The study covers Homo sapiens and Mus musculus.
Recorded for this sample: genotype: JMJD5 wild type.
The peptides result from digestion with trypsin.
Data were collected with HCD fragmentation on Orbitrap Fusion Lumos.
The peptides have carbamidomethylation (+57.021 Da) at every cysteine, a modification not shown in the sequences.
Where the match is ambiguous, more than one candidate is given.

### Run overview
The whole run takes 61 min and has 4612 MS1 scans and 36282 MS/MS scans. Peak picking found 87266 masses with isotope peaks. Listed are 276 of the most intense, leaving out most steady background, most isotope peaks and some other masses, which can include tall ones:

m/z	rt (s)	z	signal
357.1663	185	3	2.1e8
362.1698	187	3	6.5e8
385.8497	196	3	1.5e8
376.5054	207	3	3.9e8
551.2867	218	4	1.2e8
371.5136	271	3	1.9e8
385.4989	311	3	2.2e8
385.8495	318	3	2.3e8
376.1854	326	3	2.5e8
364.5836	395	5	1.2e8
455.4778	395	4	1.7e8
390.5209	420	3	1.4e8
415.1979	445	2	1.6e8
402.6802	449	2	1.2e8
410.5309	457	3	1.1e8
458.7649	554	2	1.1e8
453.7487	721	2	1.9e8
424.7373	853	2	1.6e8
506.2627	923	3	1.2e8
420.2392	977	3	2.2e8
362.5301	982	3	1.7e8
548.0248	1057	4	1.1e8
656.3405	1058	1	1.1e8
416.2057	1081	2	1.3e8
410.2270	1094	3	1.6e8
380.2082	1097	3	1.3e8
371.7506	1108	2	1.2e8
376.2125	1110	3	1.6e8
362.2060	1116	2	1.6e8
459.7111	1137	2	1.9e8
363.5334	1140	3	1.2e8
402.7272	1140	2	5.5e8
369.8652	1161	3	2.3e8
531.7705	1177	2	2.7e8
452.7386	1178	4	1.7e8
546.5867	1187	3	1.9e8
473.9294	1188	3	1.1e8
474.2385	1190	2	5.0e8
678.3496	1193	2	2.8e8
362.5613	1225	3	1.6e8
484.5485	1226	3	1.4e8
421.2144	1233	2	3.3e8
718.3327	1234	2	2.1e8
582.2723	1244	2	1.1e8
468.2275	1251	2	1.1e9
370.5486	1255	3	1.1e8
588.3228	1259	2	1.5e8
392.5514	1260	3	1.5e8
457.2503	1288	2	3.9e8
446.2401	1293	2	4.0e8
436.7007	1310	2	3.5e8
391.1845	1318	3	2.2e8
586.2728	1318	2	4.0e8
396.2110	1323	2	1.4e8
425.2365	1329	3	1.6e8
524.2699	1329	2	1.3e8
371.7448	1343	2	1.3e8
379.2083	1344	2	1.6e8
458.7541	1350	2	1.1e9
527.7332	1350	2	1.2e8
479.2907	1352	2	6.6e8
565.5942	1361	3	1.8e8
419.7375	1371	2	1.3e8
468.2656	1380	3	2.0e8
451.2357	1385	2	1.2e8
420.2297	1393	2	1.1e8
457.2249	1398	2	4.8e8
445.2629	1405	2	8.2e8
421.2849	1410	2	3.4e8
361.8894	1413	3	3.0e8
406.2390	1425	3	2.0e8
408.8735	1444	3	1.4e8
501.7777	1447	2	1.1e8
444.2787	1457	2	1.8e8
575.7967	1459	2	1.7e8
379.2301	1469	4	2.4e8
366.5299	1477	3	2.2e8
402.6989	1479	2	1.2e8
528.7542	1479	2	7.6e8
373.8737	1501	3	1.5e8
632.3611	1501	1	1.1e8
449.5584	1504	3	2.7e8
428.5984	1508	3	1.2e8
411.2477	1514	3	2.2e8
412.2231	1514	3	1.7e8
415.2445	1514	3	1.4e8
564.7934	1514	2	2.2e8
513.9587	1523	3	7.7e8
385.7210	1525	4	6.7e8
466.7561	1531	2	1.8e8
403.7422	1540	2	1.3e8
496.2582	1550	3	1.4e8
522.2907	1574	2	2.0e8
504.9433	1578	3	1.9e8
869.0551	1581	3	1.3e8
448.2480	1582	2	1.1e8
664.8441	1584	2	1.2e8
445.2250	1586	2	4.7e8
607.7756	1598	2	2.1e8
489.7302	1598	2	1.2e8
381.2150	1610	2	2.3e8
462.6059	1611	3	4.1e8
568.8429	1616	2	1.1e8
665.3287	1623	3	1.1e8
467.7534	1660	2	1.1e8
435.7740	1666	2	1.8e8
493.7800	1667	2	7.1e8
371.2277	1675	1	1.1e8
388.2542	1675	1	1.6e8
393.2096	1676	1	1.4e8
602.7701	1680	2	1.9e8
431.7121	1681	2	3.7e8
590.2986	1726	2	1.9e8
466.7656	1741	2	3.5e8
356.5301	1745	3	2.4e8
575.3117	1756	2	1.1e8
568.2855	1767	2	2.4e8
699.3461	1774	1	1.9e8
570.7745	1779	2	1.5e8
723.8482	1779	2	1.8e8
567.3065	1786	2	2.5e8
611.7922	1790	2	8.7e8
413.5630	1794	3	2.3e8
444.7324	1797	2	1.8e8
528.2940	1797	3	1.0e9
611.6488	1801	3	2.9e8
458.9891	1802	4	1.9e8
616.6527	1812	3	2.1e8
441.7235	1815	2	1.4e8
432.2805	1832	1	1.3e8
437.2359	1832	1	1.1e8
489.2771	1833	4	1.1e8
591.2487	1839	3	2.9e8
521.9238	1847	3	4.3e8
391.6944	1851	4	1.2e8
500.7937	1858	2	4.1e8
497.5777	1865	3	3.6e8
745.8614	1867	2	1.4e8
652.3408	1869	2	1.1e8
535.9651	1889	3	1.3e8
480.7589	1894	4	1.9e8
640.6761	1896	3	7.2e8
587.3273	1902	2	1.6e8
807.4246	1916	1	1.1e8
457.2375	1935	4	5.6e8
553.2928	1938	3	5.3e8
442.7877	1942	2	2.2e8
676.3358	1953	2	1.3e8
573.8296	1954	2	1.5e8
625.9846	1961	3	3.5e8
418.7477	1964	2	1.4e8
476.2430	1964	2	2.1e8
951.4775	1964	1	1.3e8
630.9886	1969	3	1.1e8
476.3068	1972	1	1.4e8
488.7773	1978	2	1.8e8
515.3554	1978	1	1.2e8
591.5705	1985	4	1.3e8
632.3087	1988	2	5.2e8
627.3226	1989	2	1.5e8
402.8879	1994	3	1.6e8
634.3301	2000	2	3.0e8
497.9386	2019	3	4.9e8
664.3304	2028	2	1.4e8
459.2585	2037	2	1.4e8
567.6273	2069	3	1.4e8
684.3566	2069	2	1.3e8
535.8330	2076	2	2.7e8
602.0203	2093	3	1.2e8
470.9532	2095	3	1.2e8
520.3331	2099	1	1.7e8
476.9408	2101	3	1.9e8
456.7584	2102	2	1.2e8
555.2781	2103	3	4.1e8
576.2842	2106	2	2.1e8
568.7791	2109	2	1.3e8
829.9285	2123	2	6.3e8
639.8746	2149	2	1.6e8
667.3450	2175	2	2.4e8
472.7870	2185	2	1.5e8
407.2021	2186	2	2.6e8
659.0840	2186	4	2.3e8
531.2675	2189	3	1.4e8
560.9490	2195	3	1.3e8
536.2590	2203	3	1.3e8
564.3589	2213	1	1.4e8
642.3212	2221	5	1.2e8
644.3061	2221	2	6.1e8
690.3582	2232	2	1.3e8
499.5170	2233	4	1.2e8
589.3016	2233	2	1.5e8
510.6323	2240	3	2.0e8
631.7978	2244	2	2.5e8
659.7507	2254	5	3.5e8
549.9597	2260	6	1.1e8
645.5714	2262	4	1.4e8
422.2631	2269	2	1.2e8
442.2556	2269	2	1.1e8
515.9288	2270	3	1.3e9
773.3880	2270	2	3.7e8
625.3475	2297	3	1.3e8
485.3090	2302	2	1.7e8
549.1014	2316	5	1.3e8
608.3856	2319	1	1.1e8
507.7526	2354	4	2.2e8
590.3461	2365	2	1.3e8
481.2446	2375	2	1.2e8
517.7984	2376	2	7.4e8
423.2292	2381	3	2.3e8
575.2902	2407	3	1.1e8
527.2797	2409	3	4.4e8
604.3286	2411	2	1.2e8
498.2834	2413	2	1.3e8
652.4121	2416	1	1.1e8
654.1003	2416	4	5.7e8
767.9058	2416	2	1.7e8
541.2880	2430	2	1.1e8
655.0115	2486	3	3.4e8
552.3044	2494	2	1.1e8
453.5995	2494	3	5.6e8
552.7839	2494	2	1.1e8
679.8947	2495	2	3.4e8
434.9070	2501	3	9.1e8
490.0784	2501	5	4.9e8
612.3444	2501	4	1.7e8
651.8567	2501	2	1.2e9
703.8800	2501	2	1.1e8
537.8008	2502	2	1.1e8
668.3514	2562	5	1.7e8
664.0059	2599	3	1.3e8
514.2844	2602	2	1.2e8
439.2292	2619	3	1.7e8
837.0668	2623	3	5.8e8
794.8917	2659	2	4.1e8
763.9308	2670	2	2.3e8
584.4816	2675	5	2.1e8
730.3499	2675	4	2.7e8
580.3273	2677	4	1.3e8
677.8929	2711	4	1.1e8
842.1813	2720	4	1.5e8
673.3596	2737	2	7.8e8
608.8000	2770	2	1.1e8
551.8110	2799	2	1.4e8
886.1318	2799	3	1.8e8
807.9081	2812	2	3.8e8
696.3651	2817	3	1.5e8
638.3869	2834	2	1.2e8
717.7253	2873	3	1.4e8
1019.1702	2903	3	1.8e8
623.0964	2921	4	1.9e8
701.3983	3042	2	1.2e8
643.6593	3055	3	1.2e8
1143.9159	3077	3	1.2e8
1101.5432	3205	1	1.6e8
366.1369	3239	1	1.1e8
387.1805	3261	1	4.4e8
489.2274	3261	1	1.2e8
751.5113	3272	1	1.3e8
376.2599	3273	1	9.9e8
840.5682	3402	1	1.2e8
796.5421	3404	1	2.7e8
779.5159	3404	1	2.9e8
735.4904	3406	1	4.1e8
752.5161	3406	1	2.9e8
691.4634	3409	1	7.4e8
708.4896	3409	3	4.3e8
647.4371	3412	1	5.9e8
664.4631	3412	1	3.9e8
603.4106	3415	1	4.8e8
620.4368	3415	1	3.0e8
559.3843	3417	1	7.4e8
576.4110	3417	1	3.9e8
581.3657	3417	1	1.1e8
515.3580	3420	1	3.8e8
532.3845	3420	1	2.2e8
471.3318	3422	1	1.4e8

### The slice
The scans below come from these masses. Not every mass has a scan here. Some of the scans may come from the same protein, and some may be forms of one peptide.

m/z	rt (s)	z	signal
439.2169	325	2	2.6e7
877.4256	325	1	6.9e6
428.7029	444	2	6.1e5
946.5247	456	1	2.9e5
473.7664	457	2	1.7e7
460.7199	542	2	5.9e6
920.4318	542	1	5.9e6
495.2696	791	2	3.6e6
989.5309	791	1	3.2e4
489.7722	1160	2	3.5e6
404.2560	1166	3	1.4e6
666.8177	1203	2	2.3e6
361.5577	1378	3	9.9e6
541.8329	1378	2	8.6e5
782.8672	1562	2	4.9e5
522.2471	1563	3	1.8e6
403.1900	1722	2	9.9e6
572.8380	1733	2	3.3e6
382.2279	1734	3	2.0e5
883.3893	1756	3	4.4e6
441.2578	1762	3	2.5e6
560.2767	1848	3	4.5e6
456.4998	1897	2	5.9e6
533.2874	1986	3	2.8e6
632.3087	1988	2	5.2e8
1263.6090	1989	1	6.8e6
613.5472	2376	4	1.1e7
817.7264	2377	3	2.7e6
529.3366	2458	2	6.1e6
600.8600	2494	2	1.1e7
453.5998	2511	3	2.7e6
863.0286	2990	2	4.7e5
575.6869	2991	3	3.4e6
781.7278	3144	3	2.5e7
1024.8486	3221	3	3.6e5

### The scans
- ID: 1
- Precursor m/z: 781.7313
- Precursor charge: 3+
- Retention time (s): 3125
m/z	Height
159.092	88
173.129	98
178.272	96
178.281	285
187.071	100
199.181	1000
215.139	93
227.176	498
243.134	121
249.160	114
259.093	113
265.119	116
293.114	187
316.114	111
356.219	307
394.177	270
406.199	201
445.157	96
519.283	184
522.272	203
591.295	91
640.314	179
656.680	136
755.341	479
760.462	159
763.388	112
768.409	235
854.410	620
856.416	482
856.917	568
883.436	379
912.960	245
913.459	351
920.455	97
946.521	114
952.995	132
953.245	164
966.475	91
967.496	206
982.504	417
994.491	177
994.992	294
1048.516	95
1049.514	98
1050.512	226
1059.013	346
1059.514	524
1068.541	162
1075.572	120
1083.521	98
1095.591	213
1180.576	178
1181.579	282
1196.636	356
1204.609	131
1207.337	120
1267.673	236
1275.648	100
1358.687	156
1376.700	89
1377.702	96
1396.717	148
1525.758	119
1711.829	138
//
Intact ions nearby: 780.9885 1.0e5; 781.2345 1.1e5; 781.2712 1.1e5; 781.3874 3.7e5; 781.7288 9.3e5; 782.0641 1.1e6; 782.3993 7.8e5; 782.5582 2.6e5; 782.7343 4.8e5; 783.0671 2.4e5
Peptide call: not identified

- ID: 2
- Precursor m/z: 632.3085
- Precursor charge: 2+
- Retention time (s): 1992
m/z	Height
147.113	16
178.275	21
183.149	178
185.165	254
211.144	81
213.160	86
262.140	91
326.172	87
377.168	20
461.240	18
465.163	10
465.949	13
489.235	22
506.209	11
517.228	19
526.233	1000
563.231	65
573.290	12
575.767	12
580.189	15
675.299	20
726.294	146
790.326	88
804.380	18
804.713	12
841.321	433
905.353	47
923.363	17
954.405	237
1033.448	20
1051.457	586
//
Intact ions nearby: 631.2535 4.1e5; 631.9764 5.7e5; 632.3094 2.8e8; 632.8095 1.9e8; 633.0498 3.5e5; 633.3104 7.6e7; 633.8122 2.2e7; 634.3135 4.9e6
Peptide call: LVPLDYGEDDK (99%)
Protein: RNA-binding protein 25 (RBM25, P49756)
Fragment annotation:
y(1)	147.113
y(2)	262.140
y(3)	377.168
y(4)	506.209
y(5)	563.231
y(6)	726.294
y(7)	841.321
y(8)	954.405
y(9)	1051.457
y(9)^2+	526.233
y(10)^2+	575.767
b(2)	213.160
y(9)-18	1033.448
y(9)-18^2+	517.228
a(2)	185.165
internal PL-28	183.149
internal PL	211.144
internal PLD	326.172
internal DYGE	465.163
internal PLDY	489.235
internal PLDYGE	675.299

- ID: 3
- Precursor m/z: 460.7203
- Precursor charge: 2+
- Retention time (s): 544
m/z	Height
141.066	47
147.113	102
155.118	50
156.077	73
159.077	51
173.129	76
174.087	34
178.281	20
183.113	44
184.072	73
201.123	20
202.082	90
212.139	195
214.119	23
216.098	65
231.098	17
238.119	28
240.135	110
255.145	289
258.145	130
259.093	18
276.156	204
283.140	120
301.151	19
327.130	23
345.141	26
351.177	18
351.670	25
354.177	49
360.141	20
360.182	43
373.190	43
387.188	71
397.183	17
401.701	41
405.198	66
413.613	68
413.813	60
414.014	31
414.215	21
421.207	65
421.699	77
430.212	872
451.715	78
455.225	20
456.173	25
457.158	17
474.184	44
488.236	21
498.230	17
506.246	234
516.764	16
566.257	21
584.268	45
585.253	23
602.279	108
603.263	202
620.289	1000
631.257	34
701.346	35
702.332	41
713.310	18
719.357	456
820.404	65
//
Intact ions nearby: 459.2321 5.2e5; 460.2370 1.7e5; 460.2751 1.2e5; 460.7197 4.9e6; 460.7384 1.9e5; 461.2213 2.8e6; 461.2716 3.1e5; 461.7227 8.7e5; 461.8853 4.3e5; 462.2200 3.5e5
Peptide call: [Carbamyl]-GTVNTEEK (85%)
Protein: RNA-binding protein 25 (RBM25, P49756)
Fragment annotation:
y(1)	147.113
y(2)	276.156
y(3)	405.198
y(4)	506.246
y(5)	620.289
y(6)	719.357
y(6)^2+	360.182
y(7)	820.404
b(2)	202.082
b(3)	301.151
y(2)-18	258.145
y(3)-18	387.188
y(4)-18	488.236
y(5)-18	602.279
y(5)-17	603.263
y(6)-18	701.346
y(6)-17	702.332
y(6)-18^2+	351.177
y(6)-17^2+	351.670
y(7)-18^2+	401.701
b(2)-18	184.072
b(3)-18	283.140
b(4)-18	397.183
b(5)-18	498.230
a(2)	174.087
prec-18^2+	451.715
internal TV-28	173.129
internal TV-18	183.113
internal TV	201.123
internal VN	214.119
internal NT	216.098
internal TE	231.098
internal EE	259.093
internal NTE-18	327.130
internal NTE	345.141
internal TEE	360.141
internal NTEE	474.184

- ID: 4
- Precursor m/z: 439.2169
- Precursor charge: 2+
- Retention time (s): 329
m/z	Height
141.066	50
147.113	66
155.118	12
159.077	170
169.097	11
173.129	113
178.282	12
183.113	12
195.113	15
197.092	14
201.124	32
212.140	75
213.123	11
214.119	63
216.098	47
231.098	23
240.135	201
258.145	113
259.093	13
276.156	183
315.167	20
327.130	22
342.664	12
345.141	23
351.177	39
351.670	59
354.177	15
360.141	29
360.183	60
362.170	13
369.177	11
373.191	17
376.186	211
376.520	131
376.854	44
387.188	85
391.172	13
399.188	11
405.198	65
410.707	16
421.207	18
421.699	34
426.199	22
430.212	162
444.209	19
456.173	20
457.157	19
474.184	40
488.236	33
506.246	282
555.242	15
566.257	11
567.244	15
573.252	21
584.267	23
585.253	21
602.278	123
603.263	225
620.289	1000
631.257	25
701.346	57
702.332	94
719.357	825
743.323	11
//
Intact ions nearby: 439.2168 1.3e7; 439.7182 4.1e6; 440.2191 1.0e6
Compared with scan 3, the neutral mass is about 43.01 Da lighter. Recurring here: that scan's y(1), y(2), y(3), y(4), y(5), y(6) and y(6)^2+. Moved by the same mass: scan 3's b(2) to 159.077, b(3) to 258.145.
Peptide call: GTVNTEEK (99%)
Protein: RNA-binding protein 25 (RBM25, P49756)
Fragment annotation:
y(1)	147.113
y(2)	276.156
y(3)	405.198
y(4)	506.246
y(5)	620.289
y(6)	719.357
y(6)^2+	360.183
y(7)^2+	410.707
b(2)	159.077
b(3)	258.145
b(6)	602.278
y(3)-18	387.188
y(4)-18	488.236
y(5)-17	603.263
y(6)-18	701.346
y(6)-17	702.332
y(6)-18^2+	351.177
y(6)-17^2+	351.670
b(2)-18	141.066
b(3)-18	240.135
b(4)-18	354.177
b(6)-18	584.267
b(6)-17	585.253
prec-18^2+	430.212
internal TV-28	173.129
internal TV-18	183.113
internal TV	201.124
internal VN	214.119
internal NT	216.098
internal TE	231.098
internal EE	259.093
internal TVN	315.167
internal NTE-18	327.130
internal NTE	345.141
internal TEE	360.141
internal VNTE	444.209
internal NTEE	474.184

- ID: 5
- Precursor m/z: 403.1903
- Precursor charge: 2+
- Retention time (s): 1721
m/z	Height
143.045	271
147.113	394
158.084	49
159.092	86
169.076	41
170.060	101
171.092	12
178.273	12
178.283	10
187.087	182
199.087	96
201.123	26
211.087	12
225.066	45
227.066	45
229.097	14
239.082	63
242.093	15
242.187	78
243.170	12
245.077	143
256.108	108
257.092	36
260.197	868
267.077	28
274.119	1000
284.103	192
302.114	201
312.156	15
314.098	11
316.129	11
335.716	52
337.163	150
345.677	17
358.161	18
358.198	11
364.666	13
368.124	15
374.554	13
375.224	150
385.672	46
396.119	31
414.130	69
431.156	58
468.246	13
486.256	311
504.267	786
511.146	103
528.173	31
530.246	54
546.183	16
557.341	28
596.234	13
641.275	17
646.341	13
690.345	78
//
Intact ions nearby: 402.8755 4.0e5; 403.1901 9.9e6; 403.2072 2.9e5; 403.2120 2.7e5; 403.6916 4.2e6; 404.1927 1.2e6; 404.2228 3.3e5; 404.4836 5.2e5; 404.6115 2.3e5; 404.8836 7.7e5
Peptide call: M[Oxidation]PGEDLK (75%)
Protein: Elongation factor Tu, mitochondrial (TUFM, P49411), if the peptide is right
Fragment annotation:
y(1)	147.113
y(2)	260.197
y(3)	375.224
y(4)	504.267
b(3)	302.114
b(4)	431.156
b(5)	546.183
y(2)-18	242.187
y(2)-17	243.170
y(3)-17	358.198
y(4)-18	486.256
b(3)-18	284.103
b(5)-18	528.173
a(3)	274.119
internal ED-18	227.066
internal ED	245.077
internal EDL	358.161

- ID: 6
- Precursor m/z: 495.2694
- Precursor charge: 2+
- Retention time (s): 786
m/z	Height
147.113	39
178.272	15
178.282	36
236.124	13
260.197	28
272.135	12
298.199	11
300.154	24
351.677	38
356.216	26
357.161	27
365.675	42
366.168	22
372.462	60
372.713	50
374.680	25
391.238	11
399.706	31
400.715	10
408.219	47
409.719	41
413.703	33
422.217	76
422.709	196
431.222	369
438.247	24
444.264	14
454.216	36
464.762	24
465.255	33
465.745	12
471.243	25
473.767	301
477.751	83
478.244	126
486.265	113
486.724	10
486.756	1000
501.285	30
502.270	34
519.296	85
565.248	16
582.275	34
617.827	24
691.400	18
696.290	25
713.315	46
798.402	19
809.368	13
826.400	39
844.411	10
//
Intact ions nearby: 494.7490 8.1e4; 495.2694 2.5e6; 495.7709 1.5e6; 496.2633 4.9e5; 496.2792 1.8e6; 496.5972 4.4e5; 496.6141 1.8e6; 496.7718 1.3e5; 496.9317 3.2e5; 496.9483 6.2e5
Peptide call: [Carbamyl]-RRDQMIK (85%)
Protein: RNA-binding protein 25 (RBM25, P49756)
Fragment annotation:
y(1)	147.113
y(2)	260.197
y(3)	391.238
y(4)	519.296
b(2)	356.216
b(3)	471.243
b(4)^2+	300.154
b(5)^2+	365.675
b(6)^2+	422.217
y(4)-18	501.285
y(4)-17	502.270
b(3)-17	454.216
b(4)-17	582.275
b(5)-17	713.315
b(5)-17^2+	357.161
b(6)-17	826.400
b(6)-17^2+	413.703
prec-18^2+	486.265
prec-17^2+	486.756
internal RD	272.135

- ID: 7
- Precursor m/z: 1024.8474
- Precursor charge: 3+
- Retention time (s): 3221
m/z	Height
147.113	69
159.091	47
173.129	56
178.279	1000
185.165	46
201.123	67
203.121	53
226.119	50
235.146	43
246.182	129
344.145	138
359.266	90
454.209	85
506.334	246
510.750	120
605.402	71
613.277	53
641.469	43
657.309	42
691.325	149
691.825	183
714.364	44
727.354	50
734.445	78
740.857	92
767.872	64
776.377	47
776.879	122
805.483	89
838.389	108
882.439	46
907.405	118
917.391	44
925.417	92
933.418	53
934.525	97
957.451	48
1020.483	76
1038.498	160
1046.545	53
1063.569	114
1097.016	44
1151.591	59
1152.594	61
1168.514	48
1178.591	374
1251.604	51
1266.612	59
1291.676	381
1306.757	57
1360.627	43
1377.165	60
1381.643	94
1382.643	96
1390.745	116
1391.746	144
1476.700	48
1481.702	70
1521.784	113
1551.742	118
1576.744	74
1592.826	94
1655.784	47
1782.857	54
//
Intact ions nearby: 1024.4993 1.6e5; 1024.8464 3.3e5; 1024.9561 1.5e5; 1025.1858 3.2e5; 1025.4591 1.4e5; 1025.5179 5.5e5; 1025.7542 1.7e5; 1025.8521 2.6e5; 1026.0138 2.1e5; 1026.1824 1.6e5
Peptide call: VMAHSSPQSILDDVAMVLDEEAEVFIVK (99%)
Protein: RNA-binding protein 25 (RBM25, P49756)
Fragment annotation:
y(1)	147.113
y(2)	246.182
y(3)	359.266
y(4)	506.334
y(5)	605.402
y(6)	734.445
y(7)	805.483
y(8)	934.525
y(9)	1063.569
y(10)	1178.591
y(11)	1291.676
y(12)	1390.745
y(13)	1521.784
y(14)	1592.826
b(6)	613.277
b(8)	838.389
b(9)	925.417
b(10)	1038.498
b(11)	1151.591
b(12)	1266.612
b(13)	1381.643
b(13)^2+	691.325
b(14)^2+	740.857
b(15)	1551.742
b(15)^2+	776.377
y(9)-17	1046.545
b(9)-18	907.405
b(9)-18^2+	454.209
b(10)-18^2+	510.750
a(2)	203.121
internal SI-28	173.129
internal SI	201.123
internal PQ	226.119
internal LDD	344.145
b(13)^2+ M+1	691.825
b(11) M+1	1152.594
b(13) M+1	1382.643
y(12) M+1	1391.746

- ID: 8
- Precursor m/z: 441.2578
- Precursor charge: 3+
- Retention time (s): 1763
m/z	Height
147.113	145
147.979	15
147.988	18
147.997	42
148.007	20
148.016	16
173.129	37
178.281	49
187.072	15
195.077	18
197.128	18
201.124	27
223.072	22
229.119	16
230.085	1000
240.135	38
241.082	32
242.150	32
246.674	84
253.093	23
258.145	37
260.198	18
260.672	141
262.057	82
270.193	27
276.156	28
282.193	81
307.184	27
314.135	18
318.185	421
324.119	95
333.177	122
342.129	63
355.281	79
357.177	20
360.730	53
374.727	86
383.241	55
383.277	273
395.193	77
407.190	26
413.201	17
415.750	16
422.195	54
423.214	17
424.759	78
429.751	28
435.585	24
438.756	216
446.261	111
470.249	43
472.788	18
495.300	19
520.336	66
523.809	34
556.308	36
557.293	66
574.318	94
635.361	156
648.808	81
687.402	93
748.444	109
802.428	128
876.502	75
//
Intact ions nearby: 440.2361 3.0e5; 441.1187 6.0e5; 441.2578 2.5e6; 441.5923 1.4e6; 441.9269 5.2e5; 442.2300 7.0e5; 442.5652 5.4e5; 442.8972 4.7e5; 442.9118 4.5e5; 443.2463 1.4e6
Peptide call: RLLHDLQIGEK (99%)
Protein: RNA-binding protein 25 (RBM25, P49756)
Fragment annotation:
y(1)	147.113
y(2)	276.156
y(3)	333.177
y(4)	446.261
y(5)	574.318
y(6)	687.402
y(7)	802.428
y(8)^2+	470.249
b(2)	270.193
b(3)	383.277
b(4)	520.336
b(4)^2+	260.672
b(5)	635.361
b(5)^2+	318.185
b(6)	748.444
b(6)^2+	374.727
b(7)	876.502
b(7)^2+	438.756
b(8)^2+	495.300
b(9)^2+	523.809
y(2)-18	258.145
y(5)-18	556.308
y(5)-17	557.293
b(7)-18^2+	429.751
a(3)	355.281
prec-17^3+	435.585
internal GE	187.072
internal DL-28	201.124
internal DL	229.119
internal LQ	242.150
internal HD	253.093
internal DLQ	357.177

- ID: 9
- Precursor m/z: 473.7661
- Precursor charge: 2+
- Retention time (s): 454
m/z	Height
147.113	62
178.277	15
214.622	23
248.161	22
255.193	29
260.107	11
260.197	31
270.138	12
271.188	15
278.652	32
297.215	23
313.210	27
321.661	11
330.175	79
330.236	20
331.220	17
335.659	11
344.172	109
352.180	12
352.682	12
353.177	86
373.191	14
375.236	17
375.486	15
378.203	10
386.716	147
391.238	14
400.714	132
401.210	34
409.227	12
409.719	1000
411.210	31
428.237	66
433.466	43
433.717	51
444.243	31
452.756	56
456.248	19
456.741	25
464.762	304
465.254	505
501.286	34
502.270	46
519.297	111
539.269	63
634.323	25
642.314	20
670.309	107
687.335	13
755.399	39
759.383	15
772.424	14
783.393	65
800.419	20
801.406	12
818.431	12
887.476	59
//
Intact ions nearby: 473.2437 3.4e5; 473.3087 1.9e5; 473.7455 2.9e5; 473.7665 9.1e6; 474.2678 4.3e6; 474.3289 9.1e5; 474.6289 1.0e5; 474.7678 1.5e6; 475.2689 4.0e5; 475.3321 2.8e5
Compared with scan 6, the neutral mass is about 43.01 Da lighter. The peaks in common include scan 6's y(1), y(2), y(3) and y(4). Moved by the same mass, divided by the ion's charge: scan 6's b(2) to 313.210, b(3) to 428.237, b(4)^2+ to 278.652, b(5)^2+ to 344.172, b(6)^2+ to 400.714.
Peptide call: RRDQMIK (99%)
Protein: RNA-binding protein 25 (RBM25, P49756)
Fragment annotation:
y(1)	147.113
y(2)	260.197
y(3)	391.238
y(4)	519.297
y(5)	634.323
b(2)	313.210
b(3)	428.237
b(4)^2+	278.652
b(5)	687.335
b(5)^2+	344.172
b(6)	800.419
b(6)^2+	400.714
y(4)-18	501.286
y(4)-17	502.270
b(3)-17	411.210
b(4)-17	539.269
b(4)-17^2+	270.138
b(5)-17	670.309
b(5)-17^2+	335.659
b(6)-17	783.393
a(6)	772.424
prec-18^2+	464.762
prec-17^2+	465.254
internal QM	260.107
internal QMI	373.191

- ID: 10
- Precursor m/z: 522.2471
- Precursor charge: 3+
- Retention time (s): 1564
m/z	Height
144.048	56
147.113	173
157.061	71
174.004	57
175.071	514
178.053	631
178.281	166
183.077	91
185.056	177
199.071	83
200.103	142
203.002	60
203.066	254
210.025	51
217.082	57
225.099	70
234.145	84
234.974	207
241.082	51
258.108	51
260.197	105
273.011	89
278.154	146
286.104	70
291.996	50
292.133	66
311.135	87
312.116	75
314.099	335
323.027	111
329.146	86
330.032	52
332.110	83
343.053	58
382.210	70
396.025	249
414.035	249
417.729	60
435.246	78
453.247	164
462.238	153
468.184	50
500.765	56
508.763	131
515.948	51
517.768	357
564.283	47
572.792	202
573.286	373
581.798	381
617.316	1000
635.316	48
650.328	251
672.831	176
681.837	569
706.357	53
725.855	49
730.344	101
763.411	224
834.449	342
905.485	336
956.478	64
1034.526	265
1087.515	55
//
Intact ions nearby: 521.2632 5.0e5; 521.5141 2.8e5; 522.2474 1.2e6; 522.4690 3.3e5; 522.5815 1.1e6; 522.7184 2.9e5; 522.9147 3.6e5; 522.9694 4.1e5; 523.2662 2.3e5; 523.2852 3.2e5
Peptide call: DSEAQEAALSREMK (99%)
Protein: TATA element modulatory factor (TMF1, P82094)
Fragment annotation:
y(1)	147.113
y(2)	278.154
y(5)	650.328
y(6)	763.411
y(6)^2+	382.210
y(7)	834.449
y(7)^2+	417.729
y(8)	905.485
y(8)^2+	453.247
y(9)	1034.526
y(9)^2+	517.768
y(10)^2+	581.798
y(11)^2+	617.316
y(12)^2+	681.837
b(2)	203.066
b(3)	332.110
y(9)-18^2+	508.763
y(10)-18^2+	572.792
y(10)-17^2+	573.286
y(12)-18^2+	672.831
b(2)-18	185.056
b(3)-18	314.099
a(2)	175.071
internal SE-18	199.071
internal AQ	200.103
internal SE	217.082
internal QE	258.108
internal EAQ-18	311.135
internal EAQ	329.146

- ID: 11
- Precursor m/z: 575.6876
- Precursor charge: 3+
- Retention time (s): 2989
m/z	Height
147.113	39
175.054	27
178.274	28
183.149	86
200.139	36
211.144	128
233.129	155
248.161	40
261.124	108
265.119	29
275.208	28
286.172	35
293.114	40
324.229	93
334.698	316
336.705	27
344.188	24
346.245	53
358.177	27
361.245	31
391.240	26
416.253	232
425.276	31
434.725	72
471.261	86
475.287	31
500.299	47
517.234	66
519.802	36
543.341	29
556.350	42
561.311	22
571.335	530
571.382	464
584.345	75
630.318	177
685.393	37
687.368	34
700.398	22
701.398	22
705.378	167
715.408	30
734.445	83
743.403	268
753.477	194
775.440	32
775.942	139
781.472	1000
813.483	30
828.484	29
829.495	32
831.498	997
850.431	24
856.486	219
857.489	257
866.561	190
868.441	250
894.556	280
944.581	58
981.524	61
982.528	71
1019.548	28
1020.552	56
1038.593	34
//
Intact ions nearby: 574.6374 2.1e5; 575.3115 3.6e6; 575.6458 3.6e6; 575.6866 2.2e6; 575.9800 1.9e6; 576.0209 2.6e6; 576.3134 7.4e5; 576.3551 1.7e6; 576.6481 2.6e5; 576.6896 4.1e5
Peptide call: RFPVAPLIPYPLITK (99%)
Protein: RNA-binding protein 25 (RBM25, P49756)
Fragment annotation:
y(1)	147.113
y(2)	248.161
y(3)	361.245
y(5)	571.382
y(6)	734.445
y(7)	831.498
y(7)^2+	416.253
y(8)	944.581
b(4)	500.299
b(5)	571.335
b(5)^2+	286.172
b(6)^2+	334.698
b(7)	781.472
b(7)^2+	391.240
b(8)	894.556
y(7)-18	813.483
a(5)	543.341
a(7)	753.477
a(8)	866.561
internal PL-28	183.149
internal PL	211.144
internal PY-28	233.129
internal PY	261.124
internal PLI	324.229
internal PYP	358.177
internal PLIT	425.276
internal IPYP	471.261
internal PLIPY	584.345
internal PYPLIT	685.393

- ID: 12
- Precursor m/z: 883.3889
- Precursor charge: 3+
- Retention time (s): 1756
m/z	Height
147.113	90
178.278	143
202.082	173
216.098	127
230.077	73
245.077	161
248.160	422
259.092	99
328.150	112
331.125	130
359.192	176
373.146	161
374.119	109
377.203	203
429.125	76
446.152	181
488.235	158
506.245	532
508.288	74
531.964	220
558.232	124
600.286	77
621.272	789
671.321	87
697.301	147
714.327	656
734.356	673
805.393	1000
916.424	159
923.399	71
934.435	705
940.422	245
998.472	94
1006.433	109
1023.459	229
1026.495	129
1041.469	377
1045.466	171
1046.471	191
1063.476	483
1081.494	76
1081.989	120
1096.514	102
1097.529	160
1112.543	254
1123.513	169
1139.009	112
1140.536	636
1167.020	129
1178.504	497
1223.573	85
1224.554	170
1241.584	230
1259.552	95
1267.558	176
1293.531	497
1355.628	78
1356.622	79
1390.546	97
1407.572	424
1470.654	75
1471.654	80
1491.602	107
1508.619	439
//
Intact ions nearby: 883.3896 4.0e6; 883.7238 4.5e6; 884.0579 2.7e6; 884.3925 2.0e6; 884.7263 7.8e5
Peptide call: [Carbamyl]-ASNGNARPETVTNDDEEALDEETK (80%)
Protein: RNA-binding protein 25 (RBM25, P49756), if the peptide is right
Fragment annotation:
y(1)	147.113
y(2)	248.160
y(3)	377.203
y(4)	506.245
y(5)	621.272
y(6)	734.356
y(7)	805.393
y(8)	934.435
y(9)	1063.476
y(10)	1178.504
y(11)	1293.531
y(12)	1407.572
y(13)	1508.619
y(19)^2+	1081.494
y(21)^2+	1167.020
y(23)^2+	1267.558
b(2)	202.082
b(4)	373.146
b(7)	714.327
b(9)	940.422
b(10)	1041.469
b(11)	1140.536
b(12)	1241.584
b(13)	1355.628
b(14)	1470.654
y(3)-18	359.192
y(4)-18	488.235
y(8)-18	916.424
y(9)-18	1045.466
y(12)-17	1390.546
y(13)-17	1491.602
b(7)-17	697.301
b(9)-17	923.399
b(10)-18	1023.459
b(11)-17	1123.513
b(12)-18	1223.573
b(12)-17	1224.554
a(11)	1112.543
internal TN	216.098
internal ND	230.077
internal DE	245.077
internal EE	259.092
internal PET	328.150
internal TND	331.125
internal DEE	374.119
internal TNDD	446.152
y(9)-18 M+1	1046.471
y(19)^2+ M+1	1081.989
b(13) M+1	1356.622
b(14) M+1	1471.654

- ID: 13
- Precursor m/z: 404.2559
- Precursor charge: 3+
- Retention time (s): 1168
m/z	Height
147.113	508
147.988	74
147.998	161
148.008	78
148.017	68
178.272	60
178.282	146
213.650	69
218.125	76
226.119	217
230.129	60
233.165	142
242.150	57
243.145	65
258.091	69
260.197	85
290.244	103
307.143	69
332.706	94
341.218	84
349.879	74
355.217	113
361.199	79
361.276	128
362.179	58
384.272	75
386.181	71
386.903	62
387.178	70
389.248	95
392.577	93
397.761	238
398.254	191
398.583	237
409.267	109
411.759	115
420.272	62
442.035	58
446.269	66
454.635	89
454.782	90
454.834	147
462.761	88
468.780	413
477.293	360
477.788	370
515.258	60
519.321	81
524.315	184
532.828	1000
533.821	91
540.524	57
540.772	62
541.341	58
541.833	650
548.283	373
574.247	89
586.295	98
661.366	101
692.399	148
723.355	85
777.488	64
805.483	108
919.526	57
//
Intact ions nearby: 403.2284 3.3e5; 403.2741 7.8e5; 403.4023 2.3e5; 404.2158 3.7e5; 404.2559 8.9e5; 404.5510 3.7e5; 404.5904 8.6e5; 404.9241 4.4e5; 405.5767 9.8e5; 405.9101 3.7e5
Peptide call: RIRPWINKK (98%)
Protein: RNA-binding protein 25 (RBM25, P49756)
Fragment annotation:
y(1)	147.113
y(3)	389.248
b(3)^2+	213.650
b(5)^2+	355.217
b(6)^2+	411.759
b(7)^2+	468.780
b(8)^2+	532.828
y(8)-17^2+	519.321
b(3)-17	409.267
b(5)-17	692.399
b(6)-17	805.483
b(7)-17	919.526
b(8)-17^2+	524.315
prec-18^3+	398.254
prec-17^3+	398.583

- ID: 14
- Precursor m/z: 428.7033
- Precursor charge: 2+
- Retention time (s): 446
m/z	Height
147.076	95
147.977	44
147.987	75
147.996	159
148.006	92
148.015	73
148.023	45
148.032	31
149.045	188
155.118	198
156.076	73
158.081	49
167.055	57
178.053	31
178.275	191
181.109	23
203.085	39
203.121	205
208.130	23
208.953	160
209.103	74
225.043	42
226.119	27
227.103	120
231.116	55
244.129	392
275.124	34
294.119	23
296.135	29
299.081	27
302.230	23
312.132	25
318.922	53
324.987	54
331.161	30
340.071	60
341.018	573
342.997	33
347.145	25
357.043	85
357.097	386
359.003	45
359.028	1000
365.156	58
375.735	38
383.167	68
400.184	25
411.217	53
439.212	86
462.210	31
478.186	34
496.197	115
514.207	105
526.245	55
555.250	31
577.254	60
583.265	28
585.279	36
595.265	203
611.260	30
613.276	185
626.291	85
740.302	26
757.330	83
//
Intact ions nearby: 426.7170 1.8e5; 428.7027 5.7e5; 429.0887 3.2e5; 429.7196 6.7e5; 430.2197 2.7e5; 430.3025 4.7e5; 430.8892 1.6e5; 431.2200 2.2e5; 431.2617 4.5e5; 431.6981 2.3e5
Peptide call: VMAHSSPQ (99%)
Protein: RNA-binding protein 25 (RBM25, P49756)
Fragment annotation:
y(1)	147.076
y(2)	244.129
y(3)	331.161
y(5)	555.250
y(6)	626.291
y(7)	757.330
b(2)	231.116
b(4)	439.212
b(5)	526.245
b(6)	613.276
y(2)-18	226.119
y(2)-17	227.103
y(4)-18	400.184
y(7)-17	740.302
b(6)-18	595.265
a(2)	203.121
a(4)	411.217
a(6)	585.279
internal HSS-18	294.119
internal AHS	296.135
internal HSS	312.132
internal AHSS	383.167

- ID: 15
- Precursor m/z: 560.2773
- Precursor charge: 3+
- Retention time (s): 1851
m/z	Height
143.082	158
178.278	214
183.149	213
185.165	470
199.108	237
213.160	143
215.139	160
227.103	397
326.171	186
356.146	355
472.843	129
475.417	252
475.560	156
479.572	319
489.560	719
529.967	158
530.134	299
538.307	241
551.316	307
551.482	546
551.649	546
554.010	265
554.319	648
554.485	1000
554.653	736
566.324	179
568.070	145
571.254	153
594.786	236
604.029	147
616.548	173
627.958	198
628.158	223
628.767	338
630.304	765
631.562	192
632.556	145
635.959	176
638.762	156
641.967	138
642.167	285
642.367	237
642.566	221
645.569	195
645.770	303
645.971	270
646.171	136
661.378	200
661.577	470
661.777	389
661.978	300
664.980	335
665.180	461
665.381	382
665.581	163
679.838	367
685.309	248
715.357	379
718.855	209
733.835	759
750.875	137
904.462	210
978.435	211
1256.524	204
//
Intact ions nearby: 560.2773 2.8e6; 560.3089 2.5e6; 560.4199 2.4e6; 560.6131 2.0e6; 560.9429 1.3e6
Relative to scan 2, the neutral mass is about 415.21 Da heavier. The peaks in common include that scan's b(2). Shifted by that mass, divided by the ion's charge: scan 2's y(5) to 978.435 (y(9) here), y(7) to 1256.524 (y(11) here), y(9)^2+ to 733.835 (y(13)^2+ here).
Peptide call: LVPLDYGEDDKN[Deamidated]ATK (65%)
Protein: RNA-binding protein 25 (RBM25, P49756), if the peptide is right
Fragment annotation:
y(9)	978.435
y(10)^2+	571.254
y(11)	1256.524
y(11)^2+	628.767
y(12)^2+	685.309
y(13)^2+	733.835
y(13)^3+	489.560
b(2)	213.160
a(2)	185.165

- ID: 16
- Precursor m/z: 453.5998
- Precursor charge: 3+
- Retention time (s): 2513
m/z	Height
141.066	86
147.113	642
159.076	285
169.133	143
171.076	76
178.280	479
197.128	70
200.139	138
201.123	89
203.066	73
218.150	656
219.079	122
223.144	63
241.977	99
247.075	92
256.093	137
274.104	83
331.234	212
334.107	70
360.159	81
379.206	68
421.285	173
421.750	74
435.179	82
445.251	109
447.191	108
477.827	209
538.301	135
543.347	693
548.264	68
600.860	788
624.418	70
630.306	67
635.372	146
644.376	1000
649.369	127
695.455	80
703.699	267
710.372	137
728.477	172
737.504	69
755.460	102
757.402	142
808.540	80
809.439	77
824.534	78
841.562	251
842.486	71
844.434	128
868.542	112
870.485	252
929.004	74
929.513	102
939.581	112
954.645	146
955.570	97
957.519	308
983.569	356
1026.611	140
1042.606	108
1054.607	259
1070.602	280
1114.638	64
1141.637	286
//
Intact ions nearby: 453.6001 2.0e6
Peptide call: ASDMLIRQLLAK (99%)
Protein: RNA-binding protein 25 (RBM25, P49756)
Fragment annotation:
y(1)	147.113
y(2)	218.150
y(3)	331.234
y(6)	728.477
y(7)	841.562
y(7)^2+	421.285
y(8)	954.645
y(8)^2+	477.827
y(9)^2+	543.347
y(10)^2+	600.860
y(11)^2+	644.376
b(2)	159.076
b(3)	274.104
b(10)	1141.637
y(2)-18	200.139
y(2)-17	201.123
y(7)-17	824.534
y(11)-18^2+	635.372
b(2)-18	141.066
b(3)-18	256.093
internal SD	203.066
internal DM-28	219.079
internal DM	247.075
internal SDM	334.107
internal DML	360.159
internal SDML	447.191

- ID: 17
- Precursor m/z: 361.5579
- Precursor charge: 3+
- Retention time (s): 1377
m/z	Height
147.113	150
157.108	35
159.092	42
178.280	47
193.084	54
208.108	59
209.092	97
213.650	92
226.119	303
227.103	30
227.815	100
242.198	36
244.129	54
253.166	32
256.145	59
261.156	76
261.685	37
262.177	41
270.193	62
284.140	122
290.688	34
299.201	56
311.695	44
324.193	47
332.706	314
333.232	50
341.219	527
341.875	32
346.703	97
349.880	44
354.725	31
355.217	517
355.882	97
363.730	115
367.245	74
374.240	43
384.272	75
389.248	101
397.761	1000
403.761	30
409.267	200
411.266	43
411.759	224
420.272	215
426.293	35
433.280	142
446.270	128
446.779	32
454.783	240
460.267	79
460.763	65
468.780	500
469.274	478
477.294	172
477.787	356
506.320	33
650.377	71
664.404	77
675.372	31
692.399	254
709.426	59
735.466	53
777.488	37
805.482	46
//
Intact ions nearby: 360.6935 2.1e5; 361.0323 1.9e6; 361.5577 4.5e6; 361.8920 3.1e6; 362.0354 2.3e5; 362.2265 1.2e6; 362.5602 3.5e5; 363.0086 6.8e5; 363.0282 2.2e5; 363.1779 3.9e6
Relative to scan 13, this peptide measures about 128.09 Da lighter. Recurring here: that scan's b(3)^2+, b(5)^2+, b(6)^2+, b(7)^2+ and y(1). Shifted by that mass: that scan's y(3) to 261.156 (y(2) here).
Peptide call: RIRPWINK (99%)
Protein: RNA-binding protein 25 (RBM25, P49756)
Fragment annotation:
y(1)	147.113
y(2)	261.156
y(3)	374.240
b(2)	270.193
b(3)	426.293
b(3)^2+	213.650
b(4)^2+	262.177
b(5)	709.426
b(5)^2+	355.217
b(6)^2+	411.759
b(7)^2+	468.780
y(2)-17	244.129
b(2)-17	253.166
b(3)-17	409.267
b(4)-17	506.320
b(5)-17	692.399
b(5)-17^2+	346.703
b(6)-17	805.482
b(7)-17^2+	460.267
a(2)	242.198
prec-17^3+	355.882
internal IRP	367.245
imm. W	159.092

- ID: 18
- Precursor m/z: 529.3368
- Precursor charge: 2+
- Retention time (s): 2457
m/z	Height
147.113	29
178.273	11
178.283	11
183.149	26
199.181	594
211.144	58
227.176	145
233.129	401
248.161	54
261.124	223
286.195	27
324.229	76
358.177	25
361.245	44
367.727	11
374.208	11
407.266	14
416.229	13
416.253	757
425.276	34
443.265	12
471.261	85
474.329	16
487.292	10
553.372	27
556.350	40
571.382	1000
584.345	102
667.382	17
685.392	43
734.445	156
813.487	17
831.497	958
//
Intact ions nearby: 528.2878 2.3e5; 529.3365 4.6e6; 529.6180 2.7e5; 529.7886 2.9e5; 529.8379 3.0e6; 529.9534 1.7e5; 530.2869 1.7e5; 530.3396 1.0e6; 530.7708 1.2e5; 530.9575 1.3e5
Against scan 11, this peptide measures about 667.38 Da lighter. Recurring here: that scan's y(1), y(2), y(3), y(5), y(6), y(7) and y(7)^2+. Shifted by that mass: scan 11's b(8) to 227.176 (b(2) here).
Peptide call: LIPYPLITK (99%)
Protein: RNA-binding protein 25 (RBM25, P49756)
Fragment annotation:
y(1)	147.113
y(2)	248.161
y(3)	361.245
y(4)	474.329
y(5)	571.382
y(5)^2+	286.195
y(6)	734.445
y(6)^2+	367.727
y(7)	831.497
y(7)^2+	416.253
b(2)	227.176
b(3)	324.229
b(4)	487.292
b(5)	584.345
y(5)-18	553.372
y(7)-18	813.487
a(2)	199.181
a(5)	556.350
internal IP-28	183.149
internal IP	211.144
internal PY-28	233.129
internal PY	261.124
internal PYP	358.177
internal IPY	374.208
internal PLIT	425.276
internal IPYP	471.261
internal PYPLIT	685.392

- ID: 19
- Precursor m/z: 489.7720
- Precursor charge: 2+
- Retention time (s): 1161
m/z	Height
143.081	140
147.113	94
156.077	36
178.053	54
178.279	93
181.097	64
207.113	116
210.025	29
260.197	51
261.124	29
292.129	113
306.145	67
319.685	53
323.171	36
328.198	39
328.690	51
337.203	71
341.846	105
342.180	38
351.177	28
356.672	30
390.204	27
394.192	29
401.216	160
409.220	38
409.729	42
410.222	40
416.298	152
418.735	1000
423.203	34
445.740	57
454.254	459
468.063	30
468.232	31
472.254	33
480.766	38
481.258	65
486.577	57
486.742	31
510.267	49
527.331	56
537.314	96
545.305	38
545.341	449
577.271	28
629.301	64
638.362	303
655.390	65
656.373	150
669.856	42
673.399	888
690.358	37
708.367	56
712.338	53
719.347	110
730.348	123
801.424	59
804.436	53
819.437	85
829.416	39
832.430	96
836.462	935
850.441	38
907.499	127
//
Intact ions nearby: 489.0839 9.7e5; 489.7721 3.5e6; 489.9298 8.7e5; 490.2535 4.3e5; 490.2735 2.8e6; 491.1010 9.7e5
Peptide call: AAYQERLK (99%)
Protein: RNA-binding protein 25 (RBM25, P49756)
Fragment annotation:
y(1)	147.113
y(2)	260.197
y(3)	416.298
y(4)	545.341
y(5)	673.399
y(5)^2+	337.203
y(6)	836.462
y(6)^2+	418.735
y(7)	907.499
y(7)^2+	454.254
b(2)	143.081
b(3)	306.145
b(6)	719.347
b(7)	832.430
y(4)-18	527.331
y(5)-18	655.390
y(5)-17	656.373
y(5)-18^2+	328.198
y(5)-17^2+	328.690
y(6)-17	819.437
y(6)-18^2+	409.729
y(6)-17^2+	410.222
y(7)-17^2+	445.740
a(7)	804.436
prec-18^2+	480.766
prec-17^2+	481.258
internal YQ	292.129
internal YQER	577.271

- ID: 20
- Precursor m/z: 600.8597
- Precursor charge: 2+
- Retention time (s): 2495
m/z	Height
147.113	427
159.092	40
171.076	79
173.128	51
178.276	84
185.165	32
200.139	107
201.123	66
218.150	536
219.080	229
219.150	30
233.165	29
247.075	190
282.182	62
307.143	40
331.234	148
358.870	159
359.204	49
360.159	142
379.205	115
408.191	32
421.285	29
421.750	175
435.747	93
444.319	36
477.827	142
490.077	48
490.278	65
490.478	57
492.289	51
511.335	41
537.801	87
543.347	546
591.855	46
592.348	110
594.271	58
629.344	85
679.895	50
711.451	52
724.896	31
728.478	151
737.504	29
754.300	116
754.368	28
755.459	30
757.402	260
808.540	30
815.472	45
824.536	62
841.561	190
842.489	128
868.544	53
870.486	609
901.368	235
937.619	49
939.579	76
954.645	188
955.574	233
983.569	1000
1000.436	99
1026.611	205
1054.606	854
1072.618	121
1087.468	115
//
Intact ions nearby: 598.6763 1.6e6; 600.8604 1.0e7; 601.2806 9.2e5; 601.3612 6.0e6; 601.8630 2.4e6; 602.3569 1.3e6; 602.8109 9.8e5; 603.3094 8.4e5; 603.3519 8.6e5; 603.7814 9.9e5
Relative to scan 16, this peptide measures about 158.07 Da lighter. The peaks in common include that scan's y(2), y(3), y(6), y(7), y(7)^2+, y(8), y(8)^2+ and y(9)^2+. Shifted by that mass: scan 16's b(10) to 983.569 (b(8) here).
Peptide call: DMLIRQLLAK (99%)
Protein: RNA-binding protein 25 (RBM25, P49756)
Fragment annotation:
y(1)	147.113
y(2)	218.150
y(3)	331.234
y(4)	444.319
y(6)	728.478
y(7)	841.561
y(7)^2+	421.285
y(8)	954.645
y(8)^2+	477.827
y(9)^2+	543.347
b(2)	247.075
b(3)	360.159
b(5)	629.344
b(6)	757.402
b(6)^2+	379.205
b(7)	870.486
b(7)^2+	435.747
b(8)	983.569
b(8)^2+	492.289
b(9)	1054.606
y(2)-18	200.139
y(2)-17	201.123
y(6)-17	711.451
y(7)-17	824.536
y(8)-17	937.619
a(2)	219.080
a(7)	842.489
a(8)	955.574
a(9)	1026.611
prec-18^2+	591.855
prec-17^2+	592.348
internal LIRQ	511.335

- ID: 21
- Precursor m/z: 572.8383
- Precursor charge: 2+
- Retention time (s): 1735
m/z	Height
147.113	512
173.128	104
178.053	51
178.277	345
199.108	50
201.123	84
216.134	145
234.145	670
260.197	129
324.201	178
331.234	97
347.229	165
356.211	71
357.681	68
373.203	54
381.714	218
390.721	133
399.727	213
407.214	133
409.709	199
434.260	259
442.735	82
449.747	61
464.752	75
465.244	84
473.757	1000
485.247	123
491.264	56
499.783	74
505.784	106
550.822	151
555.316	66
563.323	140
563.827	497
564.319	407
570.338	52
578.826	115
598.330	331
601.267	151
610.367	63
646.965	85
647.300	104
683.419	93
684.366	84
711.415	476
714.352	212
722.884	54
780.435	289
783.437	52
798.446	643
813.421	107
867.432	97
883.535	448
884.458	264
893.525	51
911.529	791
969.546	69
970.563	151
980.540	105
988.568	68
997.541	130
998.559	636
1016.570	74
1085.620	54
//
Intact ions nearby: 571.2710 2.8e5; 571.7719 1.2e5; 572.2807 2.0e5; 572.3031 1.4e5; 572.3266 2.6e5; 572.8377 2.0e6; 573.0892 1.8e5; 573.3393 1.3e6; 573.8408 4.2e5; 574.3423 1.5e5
Peptide call: REAQLLSLSK (99%)
Protein: TATA element modulatory factor (TMF1, P82094)
Fragment annotation:
y(1)	147.113
y(2)	234.145
y(3)	347.229
y(4)	434.260
y(9)	988.568
b(4)	485.247
b(5)	598.330
b(6)	711.415
b(6)^2+	356.211
b(7)	798.446
b(7)^2+	399.727
b(8)	911.529
b(9)	998.559
b(9)^2+	499.783
y(2)-18	216.134
y(9)-18	970.563
b(7)-18	780.435
b(7)-18^2+	390.721
b(8)-18	893.525
a(5)	570.338
a(6)	683.419
a(8)	883.535
prec-18^2+	563.827
prec-17^2+	564.319
internal LS-28	173.128
internal LS	201.123

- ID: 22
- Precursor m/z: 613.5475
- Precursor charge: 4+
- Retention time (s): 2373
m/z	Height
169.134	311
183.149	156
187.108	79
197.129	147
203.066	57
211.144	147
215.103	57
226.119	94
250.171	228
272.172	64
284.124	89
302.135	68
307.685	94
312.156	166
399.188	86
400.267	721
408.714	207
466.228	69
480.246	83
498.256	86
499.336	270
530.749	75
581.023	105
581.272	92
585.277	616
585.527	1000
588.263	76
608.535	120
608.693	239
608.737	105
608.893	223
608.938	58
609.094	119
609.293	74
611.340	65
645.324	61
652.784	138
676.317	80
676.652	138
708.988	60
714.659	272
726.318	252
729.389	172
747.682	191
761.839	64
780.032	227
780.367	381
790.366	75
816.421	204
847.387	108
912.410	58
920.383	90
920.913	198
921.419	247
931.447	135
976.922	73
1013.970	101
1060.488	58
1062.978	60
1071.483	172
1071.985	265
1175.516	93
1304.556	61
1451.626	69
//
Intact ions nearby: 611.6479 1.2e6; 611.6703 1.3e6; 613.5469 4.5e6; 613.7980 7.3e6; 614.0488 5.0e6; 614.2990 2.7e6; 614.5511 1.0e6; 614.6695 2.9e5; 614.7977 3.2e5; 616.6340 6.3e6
Peptide call: LPVDSVFNKFEDEDSDDVPRK (99%)
Protein: RNA-binding protein 25 (RBM25, P49756)
Fragment annotation:
y(3)	400.267
y(4)	499.336
y(4)^2+	250.171
y(5)^2+	307.685
y(6)	729.389
y(7)	816.421
y(7)^2+	408.714
y(8)	931.447
y(8)^2+	466.228
y(9)	1060.488
y(9)^2+	530.749
y(10)	1175.516
y(10)^2+	588.263
y(11)	1304.556
y(11)^2+	652.784
y(12)	1451.626
y(12)^2+	726.318
y(13)^2+	790.366
y(14)^2+	847.387
y(15)^2+	920.913
y(17)^2+	1013.970
y(17)^3+	676.317
y(18)^2+	1071.483
y(18)^3+	714.659
y(19)^3+	747.682
y(20)^3+	780.032
y(20)^4+	585.277
b(2)	211.144
b(6)	611.340
b(17)^2+	976.922
y(15)-17^2+	912.410
y(18)-17^2+	1062.978
a(2)	183.149
prec-17^4+	609.293
internal PV-28	169.134
internal SV	187.108
internal PV	197.129
internal DS	203.066
internal VD	215.103
internal VDS-18	284.124
internal VDS	302.135
internal PVD	312.156
internal PVDS	399.188
internal PVDSV	498.256
internal PVDSVF	645.324
y(20)^4+ M+1	585.527
y(17)^3+ M+1	676.652
y(20)^3+ M+1	780.367
y(15)^2+ M+1	921.419
y(18)^2+ M+1	1071.985

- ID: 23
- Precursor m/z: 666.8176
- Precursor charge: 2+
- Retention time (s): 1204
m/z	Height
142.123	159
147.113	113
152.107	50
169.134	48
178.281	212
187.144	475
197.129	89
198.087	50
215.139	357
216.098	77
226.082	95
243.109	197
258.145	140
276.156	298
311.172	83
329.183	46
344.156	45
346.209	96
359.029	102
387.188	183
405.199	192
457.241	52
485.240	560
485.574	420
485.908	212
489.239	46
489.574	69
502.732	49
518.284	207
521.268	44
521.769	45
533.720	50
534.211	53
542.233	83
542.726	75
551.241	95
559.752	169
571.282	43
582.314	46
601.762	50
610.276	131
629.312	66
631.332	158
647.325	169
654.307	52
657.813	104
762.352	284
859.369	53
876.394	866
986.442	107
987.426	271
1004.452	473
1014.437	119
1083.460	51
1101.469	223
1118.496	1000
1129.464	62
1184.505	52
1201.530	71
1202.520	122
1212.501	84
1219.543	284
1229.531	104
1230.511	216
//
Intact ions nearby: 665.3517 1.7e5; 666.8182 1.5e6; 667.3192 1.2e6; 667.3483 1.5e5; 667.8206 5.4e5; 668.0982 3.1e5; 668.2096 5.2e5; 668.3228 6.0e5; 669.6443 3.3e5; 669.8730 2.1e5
Peptide call: LTNQNDELEEK (99%)
Protein: TATA element modulatory factor (TMF1, P82094)
Fragment annotation:
y(1)	147.113
y(2)	276.156
y(3)	405.199
y(4)	518.284
y(5)	647.325
y(6)	762.352
y(7)	876.394
y(8)	1004.452
y(8)^2+	502.732
y(9)	1118.496
y(9)^2+	559.752
y(10)	1219.543
y(10)^2+	610.276
b(2)	215.139
b(3)	329.183
b(4)	457.241
b(5)	571.282
y(2)-18	258.145
y(3)-18	387.188
y(5)-18	629.312
y(7)-17	859.369
y(8)-18	986.442
y(8)-17	987.426
y(9)-17	1101.469
y(9)-17^2+	551.241
y(10)-18	1201.530
y(10)-17	1202.520
y(10)-17^2+	601.762
b(2)-18	197.129
b(3)-18	311.172
a(2)	187.144
prec-18^2+	657.813
internal TN-18	198.087
internal TN	216.098
internal NQ	243.109
internal TNQ	344.156

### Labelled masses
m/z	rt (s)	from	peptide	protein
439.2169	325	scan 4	GTVNTEEK	RBM25
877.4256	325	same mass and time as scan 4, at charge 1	GTVNTEEK	RBM25
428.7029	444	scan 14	VMAHSSPQ	RBM25
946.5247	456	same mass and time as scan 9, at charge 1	RRDQMIK	RBM25
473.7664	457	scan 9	RRDQMIK	RBM25
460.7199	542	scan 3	[Carbamyl]-GTVNTEEK	RBM25
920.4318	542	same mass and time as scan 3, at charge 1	[Carbamyl]-GTVNTEEK	RBM25
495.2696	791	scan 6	[Carbamyl]-RRDQMIK	RBM25
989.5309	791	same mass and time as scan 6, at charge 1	[Carbamyl]-RRDQMIK	RBM25
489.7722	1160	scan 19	AAYQERLK	RBM25
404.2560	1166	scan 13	RIRPWINKK	RBM25
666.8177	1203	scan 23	LTNQNDELEEK	TMF1
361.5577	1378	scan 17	RIRPWINK	RBM25
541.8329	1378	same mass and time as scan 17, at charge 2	RIRPWINK	RBM25
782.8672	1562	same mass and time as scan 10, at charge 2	DSEAQEAALSREMK	TMF1
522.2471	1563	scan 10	DSEAQEAALSREMK	TMF1
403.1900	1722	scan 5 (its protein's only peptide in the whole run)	M[Oxidation]PGEDLK (uncertain)	TUFM, if the peptide is right (rests on one peptide)
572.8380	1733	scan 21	REAQLLSLSK	TMF1
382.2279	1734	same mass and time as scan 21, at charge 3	REAQLLSLSK	TMF1
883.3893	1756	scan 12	[Carbamyl]-ASNGNARPETVTNDDEEALDEETK (uncertain)	RBM25, if the peptide is right
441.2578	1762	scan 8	RLLHDLQIGEK	RBM25
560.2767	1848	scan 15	LVPLDYGEDDKN[Deamidated]ATK (uncertain)	RBM25, if the peptide is right
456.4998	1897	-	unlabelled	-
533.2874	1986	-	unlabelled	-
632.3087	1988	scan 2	LVPLDYGEDDK	RBM25
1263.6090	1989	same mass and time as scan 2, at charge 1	LVPLDYGEDDK	RBM25
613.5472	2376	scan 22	LPVDSVFNKFEDEDSDDVPRK	RBM25
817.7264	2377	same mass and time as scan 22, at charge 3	LPVDSVFNKFEDEDSDDVPRK	RBM25
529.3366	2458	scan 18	LIPYPLITK	RBM25
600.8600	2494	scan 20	DMLIRQLLAK	RBM25
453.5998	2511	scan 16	ASDMLIRQLLAK	RBM25
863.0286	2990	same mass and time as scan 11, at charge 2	RFPVAPLIPYPLITK	RBM25
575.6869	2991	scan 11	RFPVAPLIPYPLITK	RBM25
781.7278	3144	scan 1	unlabelled	-
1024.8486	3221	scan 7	VMAHSSPQSILDDVAMVLDEEAEVFIVK	RBM25

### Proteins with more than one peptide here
- Scans 2, 3, 4, 6, 7, 8, 9, 11, 13, 14, 16, 17, 18, 19, 20 and 22: 14 peptides of RNA-binding protein 25 (RBM25, P49756). These scans cover residues 98-109, 145-155, 202-208, 247-261, 455-462, 689-709, 712-722, 727-734, 770-778 and 798-825 of its 843 residues. Scans 12 and 15 may belong here too.
- Scans 10, 21 and 23: 3 peptides of TATA element modulatory factor (TMF1, P82094). These scans cover residues 461-470, 678-691 and 1024-1034 of its 1093 residues.